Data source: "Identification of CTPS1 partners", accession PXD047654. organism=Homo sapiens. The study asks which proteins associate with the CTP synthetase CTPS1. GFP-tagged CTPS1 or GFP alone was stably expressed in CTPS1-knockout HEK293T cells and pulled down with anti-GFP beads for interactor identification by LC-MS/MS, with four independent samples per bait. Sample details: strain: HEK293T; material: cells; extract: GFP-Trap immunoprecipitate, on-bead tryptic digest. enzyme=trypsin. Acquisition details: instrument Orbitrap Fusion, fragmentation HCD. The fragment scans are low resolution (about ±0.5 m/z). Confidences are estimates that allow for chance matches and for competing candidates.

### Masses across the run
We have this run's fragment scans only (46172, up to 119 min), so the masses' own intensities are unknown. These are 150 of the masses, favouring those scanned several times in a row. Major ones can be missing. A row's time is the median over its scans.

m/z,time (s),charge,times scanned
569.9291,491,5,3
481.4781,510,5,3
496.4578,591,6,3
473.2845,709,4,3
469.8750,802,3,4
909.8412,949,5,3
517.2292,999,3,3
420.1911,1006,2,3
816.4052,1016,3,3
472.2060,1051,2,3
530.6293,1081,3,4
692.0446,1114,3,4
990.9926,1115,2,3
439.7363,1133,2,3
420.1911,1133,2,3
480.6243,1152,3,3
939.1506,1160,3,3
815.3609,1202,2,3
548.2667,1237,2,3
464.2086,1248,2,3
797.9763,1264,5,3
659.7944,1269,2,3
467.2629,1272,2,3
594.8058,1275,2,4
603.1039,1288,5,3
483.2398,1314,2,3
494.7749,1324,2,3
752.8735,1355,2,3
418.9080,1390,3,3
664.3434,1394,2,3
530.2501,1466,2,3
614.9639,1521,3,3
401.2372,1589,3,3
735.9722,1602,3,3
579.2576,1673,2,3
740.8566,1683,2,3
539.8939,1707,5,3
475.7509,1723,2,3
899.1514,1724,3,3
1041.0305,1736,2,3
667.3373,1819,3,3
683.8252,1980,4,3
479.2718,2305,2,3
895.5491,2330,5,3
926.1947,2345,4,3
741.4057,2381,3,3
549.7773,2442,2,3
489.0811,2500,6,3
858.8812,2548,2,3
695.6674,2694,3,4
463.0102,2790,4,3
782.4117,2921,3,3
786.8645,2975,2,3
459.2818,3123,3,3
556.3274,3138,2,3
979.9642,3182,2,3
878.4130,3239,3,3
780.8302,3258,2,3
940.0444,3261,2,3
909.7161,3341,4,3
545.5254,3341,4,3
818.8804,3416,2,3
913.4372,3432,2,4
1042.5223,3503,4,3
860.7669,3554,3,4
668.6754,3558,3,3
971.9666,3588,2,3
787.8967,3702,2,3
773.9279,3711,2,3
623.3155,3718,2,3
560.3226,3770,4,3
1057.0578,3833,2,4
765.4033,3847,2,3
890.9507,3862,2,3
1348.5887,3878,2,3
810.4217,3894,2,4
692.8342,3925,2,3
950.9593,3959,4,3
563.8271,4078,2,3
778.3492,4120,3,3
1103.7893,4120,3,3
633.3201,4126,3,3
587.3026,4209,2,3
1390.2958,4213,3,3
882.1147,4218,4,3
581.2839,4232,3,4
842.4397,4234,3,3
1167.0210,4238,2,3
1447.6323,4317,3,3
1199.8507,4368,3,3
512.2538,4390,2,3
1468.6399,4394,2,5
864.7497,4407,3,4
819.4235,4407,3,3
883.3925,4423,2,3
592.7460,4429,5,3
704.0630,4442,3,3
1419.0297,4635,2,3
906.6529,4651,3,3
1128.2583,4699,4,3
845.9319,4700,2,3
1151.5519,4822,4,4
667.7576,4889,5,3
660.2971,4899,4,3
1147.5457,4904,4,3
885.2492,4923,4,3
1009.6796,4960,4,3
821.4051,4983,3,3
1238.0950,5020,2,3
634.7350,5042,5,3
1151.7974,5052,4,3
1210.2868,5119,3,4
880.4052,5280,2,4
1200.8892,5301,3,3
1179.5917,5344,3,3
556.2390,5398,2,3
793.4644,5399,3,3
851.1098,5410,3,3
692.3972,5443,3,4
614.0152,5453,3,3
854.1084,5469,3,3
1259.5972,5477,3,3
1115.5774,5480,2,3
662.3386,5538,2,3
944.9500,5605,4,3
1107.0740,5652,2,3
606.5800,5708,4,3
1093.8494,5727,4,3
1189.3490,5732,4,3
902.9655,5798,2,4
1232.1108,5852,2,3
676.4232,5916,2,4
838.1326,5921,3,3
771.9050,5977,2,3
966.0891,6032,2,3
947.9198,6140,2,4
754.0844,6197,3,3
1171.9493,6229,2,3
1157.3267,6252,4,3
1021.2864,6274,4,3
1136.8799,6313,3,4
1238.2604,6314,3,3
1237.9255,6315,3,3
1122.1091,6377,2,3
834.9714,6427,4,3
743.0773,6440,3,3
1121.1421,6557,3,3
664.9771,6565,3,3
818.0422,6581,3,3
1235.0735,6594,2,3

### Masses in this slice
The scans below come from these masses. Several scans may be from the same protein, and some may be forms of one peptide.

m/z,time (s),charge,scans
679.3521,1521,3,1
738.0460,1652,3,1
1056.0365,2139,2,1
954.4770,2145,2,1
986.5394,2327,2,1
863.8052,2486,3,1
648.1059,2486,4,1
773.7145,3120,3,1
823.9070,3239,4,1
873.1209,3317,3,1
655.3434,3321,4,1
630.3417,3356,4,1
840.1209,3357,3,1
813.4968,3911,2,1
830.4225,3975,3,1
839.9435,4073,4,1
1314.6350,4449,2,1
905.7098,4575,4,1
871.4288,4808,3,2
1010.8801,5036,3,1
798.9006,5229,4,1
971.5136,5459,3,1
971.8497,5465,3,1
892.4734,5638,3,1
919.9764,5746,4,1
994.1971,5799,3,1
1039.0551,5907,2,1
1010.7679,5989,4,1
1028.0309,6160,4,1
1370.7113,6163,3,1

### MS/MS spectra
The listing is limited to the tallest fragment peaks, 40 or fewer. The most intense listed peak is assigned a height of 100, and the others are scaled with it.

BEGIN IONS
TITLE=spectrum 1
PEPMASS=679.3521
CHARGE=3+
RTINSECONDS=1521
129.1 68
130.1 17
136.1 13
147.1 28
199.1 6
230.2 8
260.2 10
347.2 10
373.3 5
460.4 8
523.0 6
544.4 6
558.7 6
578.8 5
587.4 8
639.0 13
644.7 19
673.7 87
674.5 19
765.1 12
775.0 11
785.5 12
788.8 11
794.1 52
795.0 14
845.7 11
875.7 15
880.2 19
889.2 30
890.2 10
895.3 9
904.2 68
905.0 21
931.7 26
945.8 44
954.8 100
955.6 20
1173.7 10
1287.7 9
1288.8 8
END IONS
Proposed sequence: KTGYGELNGNAGEREISLK, firm, 99%
Source protein: FMR1-interacting protein NUFIP2 (NUFIP2, Q7Z417)
Explained peaks:
129.1  y1-H2O
136.1  immonium Y
147.1  y1
230.2  b2
260.2  y2
347.2  y3
460.4  y4
544.4  b11-H2O++
558.7  y10++
587.4  y11++
644.7  y12++
673.7  p-H2O+++
788.8  b15++
794.1  y15++
845.7  b16++
875.7  y16++
889.2  b17++
904.2  y17++
931.7  y8
945.8  b18++
954.8  y18++
1173.7  y11
1287.7  y12
1288.8  y12 isotope

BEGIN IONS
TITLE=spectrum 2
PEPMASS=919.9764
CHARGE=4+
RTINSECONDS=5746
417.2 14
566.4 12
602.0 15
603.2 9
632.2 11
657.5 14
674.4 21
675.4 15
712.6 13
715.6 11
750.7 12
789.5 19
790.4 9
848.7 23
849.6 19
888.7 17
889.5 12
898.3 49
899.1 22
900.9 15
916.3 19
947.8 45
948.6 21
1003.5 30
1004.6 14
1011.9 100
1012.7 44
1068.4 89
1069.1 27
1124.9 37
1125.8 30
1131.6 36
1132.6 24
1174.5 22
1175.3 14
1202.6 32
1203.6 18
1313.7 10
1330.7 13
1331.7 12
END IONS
Proposed sequence: KGNTPLWLASNGGHFDVVQLLVQAGADVDAADNRK, firm, 99%
Source protein: Ankyrin repeat and KH domain-containing protein 1 (ANKHD1, Q8IWZ3)
Explained peaks:
417.2  y3
566.4  y11++
602.0  y12++
603.2  y5
632.2  b18+++
674.4  y6
712.6  b20+++
715.6  y14++
789.5  y7
790.4  y7 isotope
848.7  b16++
898.3  b17++
947.8  b18++
1003.5  y9
1004.6  y9 isotope
1011.9  b19++
1068.4  b20++
1124.9  b21++
1131.6  y11
1132.6  y11 isotope
1174.5  b22++
1202.6  y12
1203.6  y12 isotope
1313.7  y13-NH3
1330.7  y13
1331.7  y13 isotope

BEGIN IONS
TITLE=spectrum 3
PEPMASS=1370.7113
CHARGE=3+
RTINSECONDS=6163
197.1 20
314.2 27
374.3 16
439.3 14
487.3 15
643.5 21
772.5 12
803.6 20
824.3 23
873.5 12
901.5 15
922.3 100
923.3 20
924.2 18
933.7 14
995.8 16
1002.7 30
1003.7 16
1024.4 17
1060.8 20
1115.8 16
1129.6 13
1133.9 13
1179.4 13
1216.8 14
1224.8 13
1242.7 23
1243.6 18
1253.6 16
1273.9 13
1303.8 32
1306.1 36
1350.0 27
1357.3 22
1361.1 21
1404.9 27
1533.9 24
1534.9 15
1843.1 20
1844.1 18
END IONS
Proposed sequence: IAELSEDDQKIFTDLQSEGFPVIETSTLTEEGVIKVK as its M+1 isotope, firm, 99%
Source protein: GTP-binding protein 4 (GTPBP4, Q9BZE4)
Explained peaks:
314.2  b3
374.3  y3
487.3  y4
643.5  y6
772.5  y7
803.6  b14++
824.3  y15++
873.5  b8
901.5  y8
922.3  y17++
995.8  y18++
1002.7  y9
1003.7  y9 isotope
1024.4  y19++
1060.8  b19++
1115.8  y10
1129.6  b10
1133.9  b20++
1216.8  y11
1242.7  b11
1243.6  b11 isotope
1303.8  y12
1361.1  y25++
1404.9  y13
1533.9  y14
1534.9  y14 isotope
1843.1  y17
1844.1  y17 isotope

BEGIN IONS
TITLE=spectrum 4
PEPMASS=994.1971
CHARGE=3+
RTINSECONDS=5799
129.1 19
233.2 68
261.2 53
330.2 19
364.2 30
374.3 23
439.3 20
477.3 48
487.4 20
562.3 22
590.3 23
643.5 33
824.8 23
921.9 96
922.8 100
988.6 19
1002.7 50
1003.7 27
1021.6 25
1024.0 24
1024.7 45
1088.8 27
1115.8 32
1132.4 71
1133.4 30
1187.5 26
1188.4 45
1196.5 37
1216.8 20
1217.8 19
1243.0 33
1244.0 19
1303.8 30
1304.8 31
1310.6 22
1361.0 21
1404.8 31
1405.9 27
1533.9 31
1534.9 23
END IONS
Proposed sequence: IFTDLQSEGFPVIETSTLTEEGVIKVK, firm, 99%
Source protein: GTP-binding protein 4 (GTPBP4, Q9BZE4)
Explained peaks:
233.2  a2
261.2  b2
374.3  y3
477.3  b4
487.4  y4
562.3  a5
590.3  b5
643.5  y6
921.9  y17++
988.6  p-H2O+++
1002.7  y9
1003.7  y9 isotope
1024.0  y19++
1088.8  y20++
1115.8  y10
1132.4  y21++
1196.5  y22++
1216.8  y11
1217.8  y11 isotope
1303.8  y12
1310.6  y24++
1361.0  y25++
1404.8  y13
1405.9  y13 isotope
1533.9  y14
1534.9  y14 isotope

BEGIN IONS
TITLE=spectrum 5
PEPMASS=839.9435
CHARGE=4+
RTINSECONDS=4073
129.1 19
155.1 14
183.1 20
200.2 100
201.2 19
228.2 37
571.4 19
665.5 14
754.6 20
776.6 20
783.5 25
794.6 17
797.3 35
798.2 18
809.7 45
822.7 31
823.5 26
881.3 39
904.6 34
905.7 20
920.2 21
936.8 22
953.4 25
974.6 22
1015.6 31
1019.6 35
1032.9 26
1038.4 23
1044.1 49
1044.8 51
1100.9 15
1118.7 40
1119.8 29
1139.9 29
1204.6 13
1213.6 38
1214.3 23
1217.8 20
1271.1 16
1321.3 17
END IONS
Proposed sequence: NLSSDEATNPISRVLNGNQQVVDTSLKQTVK as its M+1 isotope, good, 85%
Source protein: FMR1-interacting protein NUFIP2 (NUFIP2, Q7Z417)
Explained peaks:
129.1  y1-H2O
200.2  a2
228.2  b2
776.6  y21+++
794.6  y14++
822.7  y15++
904.6  y8
905.7  y8 isotope
936.8  y17++
1019.6  y9
1118.7  y10
1217.8  y11

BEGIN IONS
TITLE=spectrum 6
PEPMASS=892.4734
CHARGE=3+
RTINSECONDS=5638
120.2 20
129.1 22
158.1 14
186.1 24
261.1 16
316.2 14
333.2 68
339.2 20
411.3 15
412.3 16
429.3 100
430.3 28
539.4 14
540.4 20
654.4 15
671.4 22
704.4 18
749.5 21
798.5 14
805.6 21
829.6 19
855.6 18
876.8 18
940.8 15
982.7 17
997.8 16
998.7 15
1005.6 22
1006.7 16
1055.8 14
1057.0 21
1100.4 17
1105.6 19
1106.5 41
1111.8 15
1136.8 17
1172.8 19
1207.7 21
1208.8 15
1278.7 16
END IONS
Proposed sequence: NAFPLGAPTLVTSQATTLSTFQPANK, firm, 99%
Source protein: Ankyrin repeat and KH domain-containing protein 1 (ANKHD1, Q8IWZ3)
Explained peaks:
120.2  immonium F
129.1  y1-H2O
158.1  a2
186.1  b2
261.1  y2
316.2  b3-NH3
333.2  b3
411.3  y4-H2O
412.3  b4-H2O or y4-NH3
429.3  y4
539.4  y5-H2O
540.4  y5-NH3
654.4  b7-NH3
671.4  b7
704.4  y6
805.6  y7
982.7  b10
1005.6  y9
1006.7  y9 isotope
1106.5  y10
1172.8  b23++
1207.7  y11
1208.8  y11 isotope
1278.7  y12

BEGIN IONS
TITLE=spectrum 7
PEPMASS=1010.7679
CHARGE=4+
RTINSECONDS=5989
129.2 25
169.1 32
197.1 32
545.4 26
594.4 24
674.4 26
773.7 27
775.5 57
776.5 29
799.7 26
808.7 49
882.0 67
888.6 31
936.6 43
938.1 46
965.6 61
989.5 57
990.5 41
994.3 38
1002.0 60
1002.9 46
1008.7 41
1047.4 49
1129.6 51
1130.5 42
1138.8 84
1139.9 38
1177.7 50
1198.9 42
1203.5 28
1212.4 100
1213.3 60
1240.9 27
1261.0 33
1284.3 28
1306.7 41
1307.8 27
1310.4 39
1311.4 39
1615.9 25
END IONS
Proposed sequence: RIAELSEDDQKIFTDLQSEGFPVIETSTLTEEGVIK as its M+2 isotope, good, 90%
Source protein: GTP-binding protein 4 (GTPBP4, Q9BZE4)
Explained peaks:
129.2  a1 or y1-H2O
545.4  y5
674.4  y6
773.7  b13++
775.5  y7
776.5  y7 isotope
799.7  b7
808.7  b21+++ or y15++
888.6  y8
938.1  b16++
989.5  y9
990.5  y9 isotope
1002.0  b17++
1129.6  b20-H2O++ or a10
1138.8  b20++
1177.7  y11
1203.5  b21-H2O++
1212.4  b21++
1261.0  b22++
1306.7  y12
1307.8  y12 isotope
1310.4  b23++
1615.9  y15

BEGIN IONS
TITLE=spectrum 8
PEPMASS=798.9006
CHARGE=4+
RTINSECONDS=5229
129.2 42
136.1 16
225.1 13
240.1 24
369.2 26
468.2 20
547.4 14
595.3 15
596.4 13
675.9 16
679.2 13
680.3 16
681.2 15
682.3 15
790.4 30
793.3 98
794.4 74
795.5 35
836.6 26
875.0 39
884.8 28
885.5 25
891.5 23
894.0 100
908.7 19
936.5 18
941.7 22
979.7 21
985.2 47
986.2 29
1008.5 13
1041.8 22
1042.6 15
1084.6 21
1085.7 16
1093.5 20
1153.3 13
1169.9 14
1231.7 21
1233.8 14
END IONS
Proposed sequence: QQEVQLKQQLSLYMDKFEEFQTTMAK as its M+1 isotope, firm, 98%
Source protein: Gamma-taxilin (TXLNG, Q9NUQ3)
Explained peaks:
129.2  y1-H2O
136.1  immonium Y
240.1  b2-NH3
369.2  b3-NH3
468.2  b4-NH3
595.3  b5-H2O
679.2  y6
680.3  y11++
884.8  y14++
936.5  y23+++
941.7  y15++
985.2  y16++
1041.8  y17++
1084.6  y9
1085.7  y9 isotope
1093.5  b9-NH3
1169.9  y19++
1231.7  y10
1233.8  y20++

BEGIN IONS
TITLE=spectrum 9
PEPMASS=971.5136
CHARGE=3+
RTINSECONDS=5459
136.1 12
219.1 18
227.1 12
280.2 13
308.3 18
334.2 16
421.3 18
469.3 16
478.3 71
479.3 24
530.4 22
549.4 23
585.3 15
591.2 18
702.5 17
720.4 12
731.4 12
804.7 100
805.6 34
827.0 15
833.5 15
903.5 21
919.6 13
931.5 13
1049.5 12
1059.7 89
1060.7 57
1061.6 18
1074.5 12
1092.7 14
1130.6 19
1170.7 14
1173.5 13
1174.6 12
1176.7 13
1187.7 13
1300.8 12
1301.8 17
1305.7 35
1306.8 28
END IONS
Proposed sequence: VFSLQSKEEQEPPILQPEIEIPSFK, firm, 99%
Source protein: Histone-lysine N-methyltransferase ASH1L (ASH1L, Q9NR48)
Explained peaks:
219.1  a2
334.2  b3
478.3  y4
479.3  y4 isotope
530.4  y9++
591.2  y5
720.4  y6
804.7  y14++
833.5  y7
919.6  b8
1059.7  y9
1060.7  y9 isotope
1170.7  y10-NH3
1176.7  b10
1187.7  y10
1300.8  y11
1305.7  b11
1306.8  b11 isotope

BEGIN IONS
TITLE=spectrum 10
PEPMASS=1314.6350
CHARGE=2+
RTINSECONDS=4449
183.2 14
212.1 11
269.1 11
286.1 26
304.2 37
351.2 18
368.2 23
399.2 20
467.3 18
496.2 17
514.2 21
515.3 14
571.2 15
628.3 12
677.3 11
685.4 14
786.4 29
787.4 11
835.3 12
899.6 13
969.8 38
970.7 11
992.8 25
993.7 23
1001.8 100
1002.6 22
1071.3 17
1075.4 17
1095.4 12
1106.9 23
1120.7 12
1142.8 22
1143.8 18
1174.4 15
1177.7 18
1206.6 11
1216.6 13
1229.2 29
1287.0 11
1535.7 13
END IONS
Proposed sequence: SDTIPIPNGVVTNNSGYITNGYM[+15.9949]GK, good, 90%
Source protein: FMR1-interacting protein NUFIP2 (NUFIP2, Q7Z417)
Explained peaks:
286.1  b3-H2O
304.2  b3
351.2  y3
399.2  b4-H2O
496.2  b5-H2O or y4-H2O
514.2  y4 or b5
571.2  y5
685.4  y6
786.4  y7
787.4  y7 isotope
899.6  y8
1001.8  y19++
1106.9  y21++
1177.7  b12-NH3
1206.6  y11
1535.7  y14

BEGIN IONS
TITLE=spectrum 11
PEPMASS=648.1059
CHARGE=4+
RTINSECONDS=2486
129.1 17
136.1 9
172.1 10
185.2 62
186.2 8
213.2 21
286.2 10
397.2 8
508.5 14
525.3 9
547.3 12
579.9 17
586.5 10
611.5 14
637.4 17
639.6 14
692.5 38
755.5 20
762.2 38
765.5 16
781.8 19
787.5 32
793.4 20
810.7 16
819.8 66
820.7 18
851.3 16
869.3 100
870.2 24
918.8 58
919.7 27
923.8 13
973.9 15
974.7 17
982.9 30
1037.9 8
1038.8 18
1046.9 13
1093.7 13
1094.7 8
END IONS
Proposed sequence: VLNGNQQVVDTSLKQTVKANTFGK, firm, 99%
Source protein: FMR1-interacting protein NUFIP2 (NUFIP2, Q7Z417)
Explained peaks:
129.1  y1-H2O
185.2  a2
213.2  b2
508.5  y14+++
579.9  y16+++
611.5  y11++
637.4  y6
762.2  y14++
765.5  y7
793.4  y22+++
810.7  y15-H2O++
819.8  y15++
869.3  y16++
918.8  y17++
982.9  y18++
1046.9  y19++
1093.7  y10

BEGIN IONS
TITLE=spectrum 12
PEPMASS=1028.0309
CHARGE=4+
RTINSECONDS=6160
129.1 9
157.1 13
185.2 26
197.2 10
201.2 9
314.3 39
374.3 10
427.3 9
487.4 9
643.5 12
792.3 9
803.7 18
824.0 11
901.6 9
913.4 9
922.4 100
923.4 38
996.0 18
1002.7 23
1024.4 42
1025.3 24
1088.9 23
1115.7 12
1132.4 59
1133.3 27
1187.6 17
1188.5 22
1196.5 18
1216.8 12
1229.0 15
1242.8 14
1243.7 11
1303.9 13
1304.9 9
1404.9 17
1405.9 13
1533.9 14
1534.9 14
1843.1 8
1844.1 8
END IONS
Against scan 4, this peptide measures about 1128.53 Da heavier. Shared peaks include scan 4's y12, y13, y14, y17++, y19++, y20++, y21++ and y22++.
Proposed sequence: IAELSEDDQKIFTDLQSEGFPVIETSTLTEEGVIKVK, firm, 99%
Source protein: GTP-binding protein 4 (GTPBP4, Q9BZE4)
Explained peaks:
129.1  y1-H2O
185.2  b2
314.3  b3
374.3  y3
427.3  b4
487.4  y4
643.5  y6
803.7  b14++
901.6  y8
922.4  y17++
996.0  y18++
1002.7  y9
1024.4  y19++
1088.9  y20++
1115.7  y10
1132.4  y21++
1196.5  y22++
1216.8  y11
1242.8  b11
1243.7  b11 isotope
1303.9  y12
1304.9  y12 isotope
1404.9  y13
1405.9  y13 isotope
1533.9  y14
1534.9  y14 isotope
1843.1  y17
1844.1  y17 isotope

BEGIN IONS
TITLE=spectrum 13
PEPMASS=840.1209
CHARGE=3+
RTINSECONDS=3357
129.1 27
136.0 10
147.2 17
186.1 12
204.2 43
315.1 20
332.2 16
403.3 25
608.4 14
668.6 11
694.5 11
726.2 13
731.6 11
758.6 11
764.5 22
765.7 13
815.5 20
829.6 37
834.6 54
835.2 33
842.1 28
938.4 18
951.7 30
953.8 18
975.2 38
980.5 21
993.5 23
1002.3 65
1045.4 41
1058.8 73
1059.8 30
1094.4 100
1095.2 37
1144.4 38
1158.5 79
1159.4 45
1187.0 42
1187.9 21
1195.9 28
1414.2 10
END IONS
Proposed sequence: VERLTMQVSSLQREPFTIAQGK, good, 90%
Source protein: Protein DEK (DEK, P35659)
Explained peaks:
129.1  y1-H2O
147.2  y1
186.1  y2-H2O
204.2  y2
315.1  y3-NH3
332.2  y3
403.3  y4
668.6  b17+++ or y18-H2O+++
694.5  y12++
764.5  y7
765.7  y7 isotope
829.6  b14++
834.6  p-H2O+++
951.7  b16++ or y17-H2O++
1002.3  b17++
1058.8  b18++
1094.4  b19++
1158.5  b20++
1187.0  b21++

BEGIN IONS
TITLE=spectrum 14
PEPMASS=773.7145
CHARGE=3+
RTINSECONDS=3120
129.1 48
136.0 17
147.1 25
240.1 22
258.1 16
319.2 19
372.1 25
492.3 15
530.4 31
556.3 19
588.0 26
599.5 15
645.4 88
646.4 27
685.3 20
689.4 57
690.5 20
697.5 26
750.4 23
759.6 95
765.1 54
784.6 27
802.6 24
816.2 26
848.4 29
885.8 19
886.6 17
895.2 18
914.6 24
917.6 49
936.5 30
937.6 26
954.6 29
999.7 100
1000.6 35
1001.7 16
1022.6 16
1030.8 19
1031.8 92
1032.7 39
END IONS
Proposed sequence: SSGREKPDSDDDLDIASLVTAK, firm, 99%
Source protein: Leucine zipper protein 1 (LUZP1, Q86V48)
Explained peaks:
129.1  y1-H2O
147.1  y1 or a2
319.2  y3
372.1  b7++
530.4  b10++
588.0  b11++
645.4  b6 or b12++
689.4  y7
690.5  y7 isotope
750.4  b14-H2O++
759.6  b14++
784.6  y8-H2O
802.6  y8
816.2  b15++
895.2  b17++
917.6  y9
1030.8  y10

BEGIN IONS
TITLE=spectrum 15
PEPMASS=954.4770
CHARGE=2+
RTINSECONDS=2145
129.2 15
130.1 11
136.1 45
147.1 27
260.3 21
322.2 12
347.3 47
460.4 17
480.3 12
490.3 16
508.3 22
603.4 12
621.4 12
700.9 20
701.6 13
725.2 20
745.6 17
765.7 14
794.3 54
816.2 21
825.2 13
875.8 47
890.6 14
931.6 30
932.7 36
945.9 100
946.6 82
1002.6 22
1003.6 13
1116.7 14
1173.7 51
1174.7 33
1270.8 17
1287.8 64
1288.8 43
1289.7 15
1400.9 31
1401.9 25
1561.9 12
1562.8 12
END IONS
Against scan 1, the neutral mass is about 128.10 Da lighter. The peaks in common include that scan's y2, y3, y4, y8, y11, y12, y15++ and y16++. Shifted by that mass, divided by the ion's charge: that scan's b15++ to 725.2 (b14++ here), b17++ to 825.2 (b16++ here).
Proposed sequence: TGYGELNGNAGEREISLK, firm, 99%
Source protein: FMR1-interacting protein NUFIP2 (NUFIP2, Q7Z417)
Explained peaks:
129.2  y1-H2O
136.1  immonium Y
147.1  y1
260.3  y2
322.2  b3
347.3  y3
460.4  y4
480.3  a5
490.3  b5-H2O
508.3  b5
603.4  b6-H2O
621.4  b6
700.9  y13++
725.2  b14++
745.6  y6
765.7  y14++
794.3  y15++
825.2  b16++
875.8  y16++
931.6  y8
945.9  p-H2O++
1002.6  y9
1003.6  y9 isotope
1116.7  y10
1173.7  y11
1174.7  y11 isotope
1270.8  y12-NH3
1287.8  y12
1288.8  y12 isotope
1400.9  y13
1401.9  y13 isotope
1561.9  b15
1562.8  b15 isotope

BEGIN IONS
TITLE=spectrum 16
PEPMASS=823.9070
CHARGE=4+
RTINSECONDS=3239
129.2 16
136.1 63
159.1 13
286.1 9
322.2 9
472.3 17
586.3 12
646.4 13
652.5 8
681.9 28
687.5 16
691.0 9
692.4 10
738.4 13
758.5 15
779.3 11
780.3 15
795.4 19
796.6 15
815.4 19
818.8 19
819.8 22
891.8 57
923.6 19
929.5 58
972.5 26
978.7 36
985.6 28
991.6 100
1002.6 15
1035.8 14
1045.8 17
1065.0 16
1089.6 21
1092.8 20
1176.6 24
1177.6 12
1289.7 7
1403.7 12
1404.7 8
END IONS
Proposed sequence: TGYGELNGNAGEREISLKNLSSDEATNPISR, firm, 99%
Source protein: FMR1-interacting protein NUFIP2 (NUFIP2, Q7Z417)
Explained peaks:
136.1  immonium Y
159.1  b2
322.2  b3
472.3  y4
586.3  y5
687.5  y6
758.5  y7
819.8  p-H2O++++
891.8  y25+++
929.5  y26+++
972.5  y27+++
978.7  y18-H2O++
991.6  y28+++
1002.6  y9
1045.8  y29+++
1089.6  y10
1176.6  y11
1177.6  y11 isotope
1289.7  y12
1403.7  y13
1404.7  y13 isotope

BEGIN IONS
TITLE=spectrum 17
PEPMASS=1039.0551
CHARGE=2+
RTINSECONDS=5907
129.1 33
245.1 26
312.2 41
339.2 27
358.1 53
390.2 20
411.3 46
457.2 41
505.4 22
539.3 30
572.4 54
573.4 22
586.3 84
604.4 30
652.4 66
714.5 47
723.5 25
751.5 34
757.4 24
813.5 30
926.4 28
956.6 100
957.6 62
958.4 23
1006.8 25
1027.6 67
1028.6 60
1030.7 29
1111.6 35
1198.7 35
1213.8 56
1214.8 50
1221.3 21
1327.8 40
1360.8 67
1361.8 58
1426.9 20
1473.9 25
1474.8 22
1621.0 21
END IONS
Proposed sequence: EDLVFIFWAPESAPLKSK, firm, 99%
Source protein: Cofilin-1 (CFL1, P23528) (or a close relative)
Explained peaks:
129.1  y1-H2O
245.1  b2
358.1  b3
457.2  b4
505.4  y10-H2O++
572.4  y5
573.4  y5 isotope
586.3  b5-H2O
604.4  b5
956.6  y9
957.6  y9 isotope
1027.6  y10
1213.8  y11
1214.8  y11 isotope
1360.8  y12
1361.8  y12 isotope
1473.9  y13
1474.8  y13 isotope
1621.0  y14

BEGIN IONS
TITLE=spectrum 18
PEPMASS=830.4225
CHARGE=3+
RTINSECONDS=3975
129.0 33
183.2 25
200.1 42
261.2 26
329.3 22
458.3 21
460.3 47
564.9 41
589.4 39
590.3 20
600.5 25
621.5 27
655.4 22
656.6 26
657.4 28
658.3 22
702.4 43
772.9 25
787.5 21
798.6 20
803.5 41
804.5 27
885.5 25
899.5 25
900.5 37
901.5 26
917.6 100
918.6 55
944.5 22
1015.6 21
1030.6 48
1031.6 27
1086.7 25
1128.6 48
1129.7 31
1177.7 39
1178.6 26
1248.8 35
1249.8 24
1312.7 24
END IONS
Proposed sequence: AQEEEAKVNEIAFINTLEAQNK, firm, 99%
Source protein: S phase cyclin A-associated protein in the endoplasmic reticulum (SCAPER, Q9BY12)
Explained peaks:
183.2  b2-NH3
200.1  b2
261.2  y2
329.3  b3
458.3  b4
460.3  y4
564.9  b10++
589.4  y5
621.5  b11++
702.4  y6
803.5  y7
804.5  y7 isotope
885.5  b8
899.5  y8-H2O
900.5  y8-NH3
901.5  y8-NH3 isotope
917.6  y8
918.6  y8 isotope
1015.6  b18++
1030.6  y9
1031.6  y9 isotope
1128.6  b10
1129.7  b10 isotope
1177.7  y10
1178.6  y10 isotope
1248.8  y11
1249.8  y11 isotope
1312.7  b12

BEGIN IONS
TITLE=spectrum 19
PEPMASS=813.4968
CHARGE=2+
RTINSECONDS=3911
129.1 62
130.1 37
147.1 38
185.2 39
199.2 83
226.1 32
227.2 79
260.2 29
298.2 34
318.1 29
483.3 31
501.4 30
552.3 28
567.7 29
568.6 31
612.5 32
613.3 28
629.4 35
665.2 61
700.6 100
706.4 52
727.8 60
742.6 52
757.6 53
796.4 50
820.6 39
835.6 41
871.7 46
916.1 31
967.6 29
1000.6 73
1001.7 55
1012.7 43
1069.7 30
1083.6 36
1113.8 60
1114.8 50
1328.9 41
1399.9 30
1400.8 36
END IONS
Proposed sequence: LLASQLEEIKLQIK, firm, 99%
Source protein: Leucine zipper protein 1 (LUZP1, Q86V48)
Explained peaks:
129.1  y1-H2O
147.1  y1
199.2  a2
227.2  b2
260.2  y2
298.2  b3
483.3  y4-H2O
501.4  y4
629.4  y5
665.2  y11++
700.6  y12++
742.6  y6
871.7  y7
1000.6  y8
1001.7  y8 isotope
1113.8  y9
1114.8  y9 isotope
1328.9  y11
1399.9  y12

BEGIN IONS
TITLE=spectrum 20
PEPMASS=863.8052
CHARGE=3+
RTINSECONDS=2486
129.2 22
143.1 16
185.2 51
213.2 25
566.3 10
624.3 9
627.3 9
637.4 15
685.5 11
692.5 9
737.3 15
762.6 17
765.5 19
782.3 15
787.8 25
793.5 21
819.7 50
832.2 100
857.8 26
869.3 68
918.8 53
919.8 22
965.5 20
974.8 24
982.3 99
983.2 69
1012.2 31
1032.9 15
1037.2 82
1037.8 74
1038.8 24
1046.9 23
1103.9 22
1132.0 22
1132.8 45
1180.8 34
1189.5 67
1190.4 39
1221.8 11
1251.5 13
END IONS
The same neutral mass as scan 11, at another charge and at about the same time. Recurring here: scan 11's b2, y6, y7, y15++, y16++, y17++, y19++ and y22+++.
Proposed sequence: VLNGNQQVVDTSLKQTVKANTFGK, firm, 99%
Source protein: FMR1-interacting protein NUFIP2 (NUFIP2, Q7Z417)
Explained peaks:
129.2  y1-H2O
185.2  a2
213.2  b2
566.3  y5
637.4  y6
737.3  b7-NH3
765.5  y7
793.5  y22+++
819.7  y15++
857.8  p-H2O+++
869.3  y16++
918.8  y17++
965.5  y9
982.3  y18++
1046.9  y19++
1103.9  y20++
1132.0  y21++
1189.5  y22++
1221.8  y11

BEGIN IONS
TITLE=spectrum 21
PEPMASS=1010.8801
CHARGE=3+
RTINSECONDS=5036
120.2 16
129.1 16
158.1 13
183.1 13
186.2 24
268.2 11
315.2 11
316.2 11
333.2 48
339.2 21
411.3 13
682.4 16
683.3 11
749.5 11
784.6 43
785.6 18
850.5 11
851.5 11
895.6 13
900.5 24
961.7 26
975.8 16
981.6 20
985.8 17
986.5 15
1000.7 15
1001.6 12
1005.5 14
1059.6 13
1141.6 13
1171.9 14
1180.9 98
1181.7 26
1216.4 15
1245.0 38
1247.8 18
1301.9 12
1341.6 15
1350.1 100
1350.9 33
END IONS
Against scan 6, this peptide measures about 355.22 Da heavier. The peaks in common include scan 6's b2 and b3. Shifted by that mass: that scan's y4 to 784.6 (y7 here), y6 to 1059.6 (y9 here).
Proposed sequence: NAFPLGAPTLVTSQATTLSTFQPANKLNK, good, 90%
Source protein: Ankyrin repeat and KH domain-containing protein 1 (ANKHD1, Q8IWZ3)
Explained peaks:
120.2  immonium F
129.1  y1-H2O
158.1  a2
186.2  b2
315.2  b3-H2O
316.2  b3-NH3
333.2  b3
784.6  y7
851.5  b9-H2O
895.6  y8-NH3
900.5  y26+++
975.8  y18++
986.5  b20++
1059.6  y9
1171.9  y22-H2O++
1180.9  y22++
1216.4  y23++
1245.0  y24++
1247.8  y11
1350.1  y26++

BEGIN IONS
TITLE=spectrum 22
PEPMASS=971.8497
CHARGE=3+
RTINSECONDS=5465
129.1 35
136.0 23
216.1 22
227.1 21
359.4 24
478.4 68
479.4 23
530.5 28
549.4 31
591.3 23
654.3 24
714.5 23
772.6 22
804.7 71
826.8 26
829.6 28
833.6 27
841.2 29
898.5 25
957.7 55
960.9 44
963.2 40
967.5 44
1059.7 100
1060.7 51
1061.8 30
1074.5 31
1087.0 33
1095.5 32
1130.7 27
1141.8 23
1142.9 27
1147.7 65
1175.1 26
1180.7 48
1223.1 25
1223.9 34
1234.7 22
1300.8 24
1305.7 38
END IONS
Proposed sequence: VFSLQSKEEQEPPILQPEIEIPSFK as its M+1 isotope, good, 90%
Source protein: Histone-lysine N-methyltransferase ASH1L (ASH1L, Q9NR48)
Explained peaks:
129.1  y1-H2O
478.4  y4
479.4  y4 isotope
530.5  y9++
591.3  y5
772.6  b7-H2O
804.7  y14++
833.6  y7
1059.7  y9
1060.7  y9 isotope
1300.8  y11
1305.7  b11

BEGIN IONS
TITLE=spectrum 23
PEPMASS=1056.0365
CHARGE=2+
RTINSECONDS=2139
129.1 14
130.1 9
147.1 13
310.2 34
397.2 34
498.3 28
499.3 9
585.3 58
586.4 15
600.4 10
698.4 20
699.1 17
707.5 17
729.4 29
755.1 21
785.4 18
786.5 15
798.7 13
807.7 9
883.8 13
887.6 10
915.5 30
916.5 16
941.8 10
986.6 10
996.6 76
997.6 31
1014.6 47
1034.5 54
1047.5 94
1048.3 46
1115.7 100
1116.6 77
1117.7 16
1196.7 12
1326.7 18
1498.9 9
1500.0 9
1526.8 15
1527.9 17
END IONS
Proposed sequence: TQTRLEGEVTPNSLSTSYK, firm, 99%
Source protein: Ankyrin repeat and KH domain-containing protein 1 (ANKHD1, Q8IWZ3)
Explained peaks:
129.1  y1-H2O
147.1  y1
310.2  y2
397.2  y3
498.3  y4
499.3  y4 isotope
585.3  y5
586.4  y5 isotope
600.4  b5
698.4  y6
707.5  b13++
729.4  b6
785.4  y7
786.5  b7
807.7  b15++
887.6  a8
915.5  b8
916.5  b8 isotope
941.8  y17++
996.6  y9
997.6  y9 isotope
1014.6  b9
1047.5  p-H2O++
1115.7  b10
1116.6  b10 isotope
1196.7  y11
1326.7  b12
1526.8  b14
1527.9  b14 isotope

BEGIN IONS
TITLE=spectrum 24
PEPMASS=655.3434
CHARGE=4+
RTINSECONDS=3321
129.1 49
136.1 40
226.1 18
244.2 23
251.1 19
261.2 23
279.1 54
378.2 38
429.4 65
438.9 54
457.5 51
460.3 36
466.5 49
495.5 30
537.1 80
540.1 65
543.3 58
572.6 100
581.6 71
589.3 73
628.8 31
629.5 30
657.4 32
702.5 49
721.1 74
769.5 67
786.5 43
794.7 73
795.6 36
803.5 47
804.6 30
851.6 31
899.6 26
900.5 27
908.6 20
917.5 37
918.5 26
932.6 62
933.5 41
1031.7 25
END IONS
Proposed sequence: KAQEEEAKVNEIAFINTLEAQNK as its M+1 isotope, firm, 98%
Source protein: S phase cyclin A-associated protein in the endoplasmic reticulum (SCAPER, Q9BY12)
Explained peaks:
129.1  y1-H2O
244.2  y2-NH3
261.2  y2
457.5  b4 or b12+++
460.3  y4
589.3  y5
628.8  b11++
702.5  y6
721.1  b13++
786.5  b7
794.7  b14++
803.5  y7
804.6  y7 isotope
900.5  y8-NH3
917.5  y8
918.5  y8 isotope

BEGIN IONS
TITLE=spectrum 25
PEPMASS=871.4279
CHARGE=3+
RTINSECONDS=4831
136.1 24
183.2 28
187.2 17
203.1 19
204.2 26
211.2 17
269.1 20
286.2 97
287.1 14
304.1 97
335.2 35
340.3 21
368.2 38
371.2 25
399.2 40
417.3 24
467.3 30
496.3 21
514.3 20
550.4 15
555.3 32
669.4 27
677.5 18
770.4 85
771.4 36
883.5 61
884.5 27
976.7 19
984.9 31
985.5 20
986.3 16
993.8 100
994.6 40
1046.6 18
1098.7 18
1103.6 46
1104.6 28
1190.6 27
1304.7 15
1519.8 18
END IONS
Relative to scan 10, this peptide measures about 15.99 Da lighter. Shared peaks include scan 10's b3. Shifted by that mass: that scan's y3 to 335.2, y5 to 555.3, y6 to 669.4, y7 to 770.4, y8 to 883.5.
Proposed sequence: SDTIPIPNGVVTNNSGYITNGYMGK, firm, 99%
Source protein: FMR1-interacting protein NUFIP2 (NUFIP2, Q7Z417)
Explained peaks:
136.1  immonium Y
187.2  y2-NH3
203.1  b2
204.2  y2
286.2  b3-H2O
304.1  b3
335.2  y3
417.3  b4
496.3  b5-H2O
514.3  b5
555.3  y5
669.4  y6
770.4  y7
771.4  y7 isotope
883.5  y8
884.5  y8 isotope
993.8  y19++
1046.6  y9
1098.7  y21++
1103.6  y10
1104.6  y10 isotope
1190.6  y11
1304.7  y12
1519.8  y14

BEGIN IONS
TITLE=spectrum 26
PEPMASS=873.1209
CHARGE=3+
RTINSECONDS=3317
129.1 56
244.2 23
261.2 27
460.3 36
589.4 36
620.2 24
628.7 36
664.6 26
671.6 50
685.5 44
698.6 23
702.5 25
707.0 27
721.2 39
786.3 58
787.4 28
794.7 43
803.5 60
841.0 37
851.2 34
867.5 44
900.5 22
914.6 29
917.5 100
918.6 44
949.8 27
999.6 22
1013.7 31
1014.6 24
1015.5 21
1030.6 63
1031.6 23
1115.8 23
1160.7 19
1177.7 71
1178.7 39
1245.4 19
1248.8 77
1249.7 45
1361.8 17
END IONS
Against scan 18, this peptide measures about 128.10 Da heavier. Shared peaks include scan 18's y4, y5, y6, y7, y8, y9, y10 and y11. Shifted by that mass, divided by the ion's charge: that scan's b8 to 1013.7 (b9 here), b10++ to 628.7 (b11++ here), b11++ to 685.5 (b12++ here).
Proposed sequence: KAQEEEAKVNEIAFINTLEAQNK, firm, 99%
Source protein: S phase cyclin A-associated protein in the endoplasmic reticulum (SCAPER, Q9BY12)
Explained peaks:
129.1  y1-H2O
244.2  y2-NH3
261.2  y2
460.3  y4
589.4  y5
620.2  b11-H2O++ or b11-NH3++
628.7  b11++
685.5  b12++
702.5  y6
721.2  b13++ or y19+++
786.3  b7
787.4  b7 isotope
794.7  b14++
803.5  y7
851.2  b15++
867.5  p-H2O+++
900.5  y8-NH3
914.6  b8
917.5  y8
918.6  y8 isotope
949.8  b17-H2O++
1013.7  b9
1014.6  b9 isotope
1030.6  y9
1031.6  y9 isotope
1160.7  y10-NH3
1177.7  y10
1178.7  y10 isotope
1245.4  y22++
1248.8  y11
1249.7  y11 isotope
1361.8  y12

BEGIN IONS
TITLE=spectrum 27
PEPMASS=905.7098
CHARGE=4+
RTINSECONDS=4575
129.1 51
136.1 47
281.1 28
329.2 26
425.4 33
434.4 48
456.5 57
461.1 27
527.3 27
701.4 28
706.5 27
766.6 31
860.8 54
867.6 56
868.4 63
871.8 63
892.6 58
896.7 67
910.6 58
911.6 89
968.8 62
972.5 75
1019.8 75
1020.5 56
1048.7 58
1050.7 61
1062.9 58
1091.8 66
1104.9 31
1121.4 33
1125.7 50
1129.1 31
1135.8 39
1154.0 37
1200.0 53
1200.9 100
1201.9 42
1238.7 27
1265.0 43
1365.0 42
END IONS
Proposed sequence: SGTTSESGALSLEPSHIGDLQKADTSSQGALVFLSK as its M+1 isotope, tentative, 60%
Source protein: FMR1-interacting protein NUFIP2 (NUFIP2, Q7Z417), if the peptide is right
Explained peaks:
129.1  y1-H2O
329.2  y3-H2O or b4-H2O
706.5  y6
1019.8  y30+++
1062.9  y31+++
1091.8  y32+++ or b33+++
1200.0  y23++
1265.0  y24++
1365.0  y26++

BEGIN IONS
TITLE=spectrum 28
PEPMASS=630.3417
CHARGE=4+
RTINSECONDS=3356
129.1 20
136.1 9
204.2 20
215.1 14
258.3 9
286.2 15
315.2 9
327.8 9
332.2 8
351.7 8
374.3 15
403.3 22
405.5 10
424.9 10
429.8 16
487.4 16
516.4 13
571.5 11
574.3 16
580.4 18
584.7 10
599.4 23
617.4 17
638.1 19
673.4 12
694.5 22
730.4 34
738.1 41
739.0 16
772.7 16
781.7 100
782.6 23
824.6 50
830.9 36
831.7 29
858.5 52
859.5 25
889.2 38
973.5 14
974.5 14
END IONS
The same neutral mass as scan 13, in a different charge state and at about the same time. The peaks in common include scan 13's y2, y3, y4 and y12++.
Proposed sequence: VERLTMQVSSLQREPFTIAQGK, firm, 99%
Source protein: Protein DEK (DEK, P35659)
Explained peaks:
129.1  y1-H2O
204.2  y2
315.2  y3-NH3
332.2  y3
403.3  y4
429.8  b7++
516.4  y5
599.4  b5
617.4  y6
638.1  y11++
694.5  y12++
730.4  b6
738.1  y13++
772.7  y14-H2O++ or b20+++
781.7  y14++
830.9  y15++
858.5  b7
859.5  b7 isotope
973.5  y9-NH3

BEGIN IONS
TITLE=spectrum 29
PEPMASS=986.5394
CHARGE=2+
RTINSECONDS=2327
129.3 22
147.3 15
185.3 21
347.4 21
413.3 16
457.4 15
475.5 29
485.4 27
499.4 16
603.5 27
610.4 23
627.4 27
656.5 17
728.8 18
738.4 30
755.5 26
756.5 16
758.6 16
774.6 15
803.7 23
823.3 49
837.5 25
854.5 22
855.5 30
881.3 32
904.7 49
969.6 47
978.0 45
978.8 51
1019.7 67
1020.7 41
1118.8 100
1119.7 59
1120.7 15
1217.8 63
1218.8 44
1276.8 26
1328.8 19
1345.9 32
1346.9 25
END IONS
Proposed sequence: VLN[+0.9840]GNQQVVDTSLKQTVK, fair, 80%; or VLNGN[+0.9840]QQVVDTSLKQTVK, speculative, 10%
Source protein: FMR1-interacting protein NUFIP2 (NUFIP2, Q7Z417)
Explained peaks, assuming the first:
129.3  y1-H2O
147.3  y1
185.3  a2
347.4  y3
457.4  y4-H2O
475.5  y4
499.4  b5
603.5  y5
610.4  b6-NH3
627.4  b6
738.4  b7-NH3
755.5  b7
756.5  b7 isotope
803.7  y7
823.3  y15++
837.5  b8-NH3
854.5  b8
904.7  y8
978.0  p-H2O++
1019.7  y9
1020.7  y9 isotope
1118.8  y10
1119.7  y10 isotope
1217.8  y11
1218.8  y11 isotope
1328.8  y12-NH3
1345.9  y12
1346.9  y12 isotope

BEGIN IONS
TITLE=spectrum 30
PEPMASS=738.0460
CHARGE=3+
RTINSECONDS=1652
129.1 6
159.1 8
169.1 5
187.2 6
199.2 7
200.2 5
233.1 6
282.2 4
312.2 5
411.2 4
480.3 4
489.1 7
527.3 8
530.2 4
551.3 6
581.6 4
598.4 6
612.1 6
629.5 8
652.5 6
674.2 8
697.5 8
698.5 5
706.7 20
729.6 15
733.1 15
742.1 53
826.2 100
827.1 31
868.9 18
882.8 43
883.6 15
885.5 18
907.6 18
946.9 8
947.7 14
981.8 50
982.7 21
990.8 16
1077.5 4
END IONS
Proposed sequence: SQRSAVQKPPSTGSAPAIESVD, good, 90%
Source protein: Gamma-taxilin (TXLNG, Q9NUQ3)
Explained peaks:
199.2  b2-NH3
233.1  y2
530.2  b5
629.5  b6
697.5  b14-H2O++
706.7  b14++
729.6  a7
733.1  b15-H2O++
742.1  b15++
826.2  b17++
882.8  b18++
885.5  b8
981.8  b20-H2O++
990.8  b20++

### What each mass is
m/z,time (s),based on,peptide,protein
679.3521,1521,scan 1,KTGYGELNGNAGEREISLK,NUFIP2
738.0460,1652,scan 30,SQRSAVQKPPSTGSAPAIESVD,TXLNG
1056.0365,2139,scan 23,TQTRLEGEVTPNSLSTSYK,ANKHD1
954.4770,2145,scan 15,TGYGELNGNAGEREISLK,NUFIP2
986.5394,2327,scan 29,VLN[+0.9840]GNQQVVDTSLKQTVK (site uncertain),NUFIP2
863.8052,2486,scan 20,VLNGNQQVVDTSLKQTVKANTFGK,NUFIP2
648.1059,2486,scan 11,VLNGNQQVVDTSLKQTVKANTFGK,NUFIP2
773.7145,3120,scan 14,SSGREKPDSDDDLDIASLVTAK,LUZP1
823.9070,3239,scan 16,TGYGELNGNAGEREISLKNLSSDEATNPISR,NUFIP2
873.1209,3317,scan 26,KAQEEEAKVNEIAFINTLEAQNK,SCAPER
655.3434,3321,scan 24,KAQEEEAKVNEIAFINTLEAQNK as its M+1 isotope,SCAPER
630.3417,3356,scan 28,VERLTMQVSSLQREPFTIAQGK,DEK
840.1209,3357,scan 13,VERLTMQVSSLQREPFTIAQGK,DEK
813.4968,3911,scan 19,LLASQLEEIKLQIK,LUZP1
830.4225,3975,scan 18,AQEEEAKVNEIAFINTLEAQNK,SCAPER
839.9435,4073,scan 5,NLSSDEATNPISRVLNGNQQVVDTSLKQTVK as its M+1 isotope,NUFIP2
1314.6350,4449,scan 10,SDTIPIPNGVVTNNSGYITNGYM[+15.9949]GK,NUFIP2
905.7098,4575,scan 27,SGTTSESGALSLEPSHIGDLQKADTSSQGALVFLSK as its M+1 isotope (uncertain),"NUFIP2, if the peptide is right"
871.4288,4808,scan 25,SDTIPIPNGVVTNNSGYITNGYMGK,NUFIP2
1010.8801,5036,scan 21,NAFPLGAPTLVTSQATTLSTFQPANKLNK,ANKHD1
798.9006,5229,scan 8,QQEVQLKQQLSLYMDKFEEFQTTMAK as its M+1 isotope,TXLNG
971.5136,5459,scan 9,VFSLQSKEEQEPPILQPEIEIPSFK,ASH1L
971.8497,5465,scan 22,VFSLQSKEEQEPPILQPEIEIPSFK as its M+1 isotope,ASH1L
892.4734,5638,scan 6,NAFPLGAPTLVTSQATTLSTFQPANK,ANKHD1
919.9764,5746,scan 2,KGNTPLWLASNGGHFDVVQLLVQAGADVDAADNRK,ANKHD1
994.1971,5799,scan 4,IFTDLQSEGFPVIETSTLTEEGVIKVK,GTPBP4
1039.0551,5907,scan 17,EDLVFIFWAPESAPLKSK,CFL1 (or a close relative)
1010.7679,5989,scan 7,RIAELSEDDQKIFTDLQSEGFPVIETSTLTEEGVIK as its M+2 isotope,GTPBP4
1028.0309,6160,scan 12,IAELSEDDQKIFTDLQSEGFPVIETSTLTEEGVIKVK,GTPBP4
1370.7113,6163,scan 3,IAELSEDDQKIFTDLQSEGFPVIETSTLTEEGVIKVK as its M+1 isotope,GTPBP4

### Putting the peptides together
- Scans 1, 5, 10, 11, 15, 16, 20, 25 and 29: 7 peptides of FMR1-interacting protein NUFIP2 (NUFIP2, Q7Z417). These scans cover residues 91-146 and 181-205 of its 695 residues. Scan 27 may belong here too.
- Scans 2, 6, 21 and 23: 4 peptides of Ankyrin repeat and KH domain-containing protein 1 (ANKHD1, Q8IWZ3). These scans cover residues 1324-1358, 1644-1662 and 1805-1833 of its 2542 residues.
- Scans 3, 4, 7 and 12: 3 peptides of GTP-binding protein 4 (GTPBP4, Q9BZE4). These scans cover residues 295-332 of its 634 residues.
- Scans 8 and 30: 2 peptides of Gamma-taxilin (TXLNG, Q9NUQ3). These scans cover residues 345-370 and 507-528 of its 528 residues.
- Scans 14 and 19: 2 peptides of Leucine zipper protein 1 (LUZP1, Q86V48). These scans cover residues 335-348 and 651-672 of its 1076 residues.
- Scans 18, 24 and 26: 2 peptides of S phase cyclin A-associated protein in the endoplasmic reticulum (SCAPER, Q9BY12). These scans cover residues 615-637 of its 1400 residues.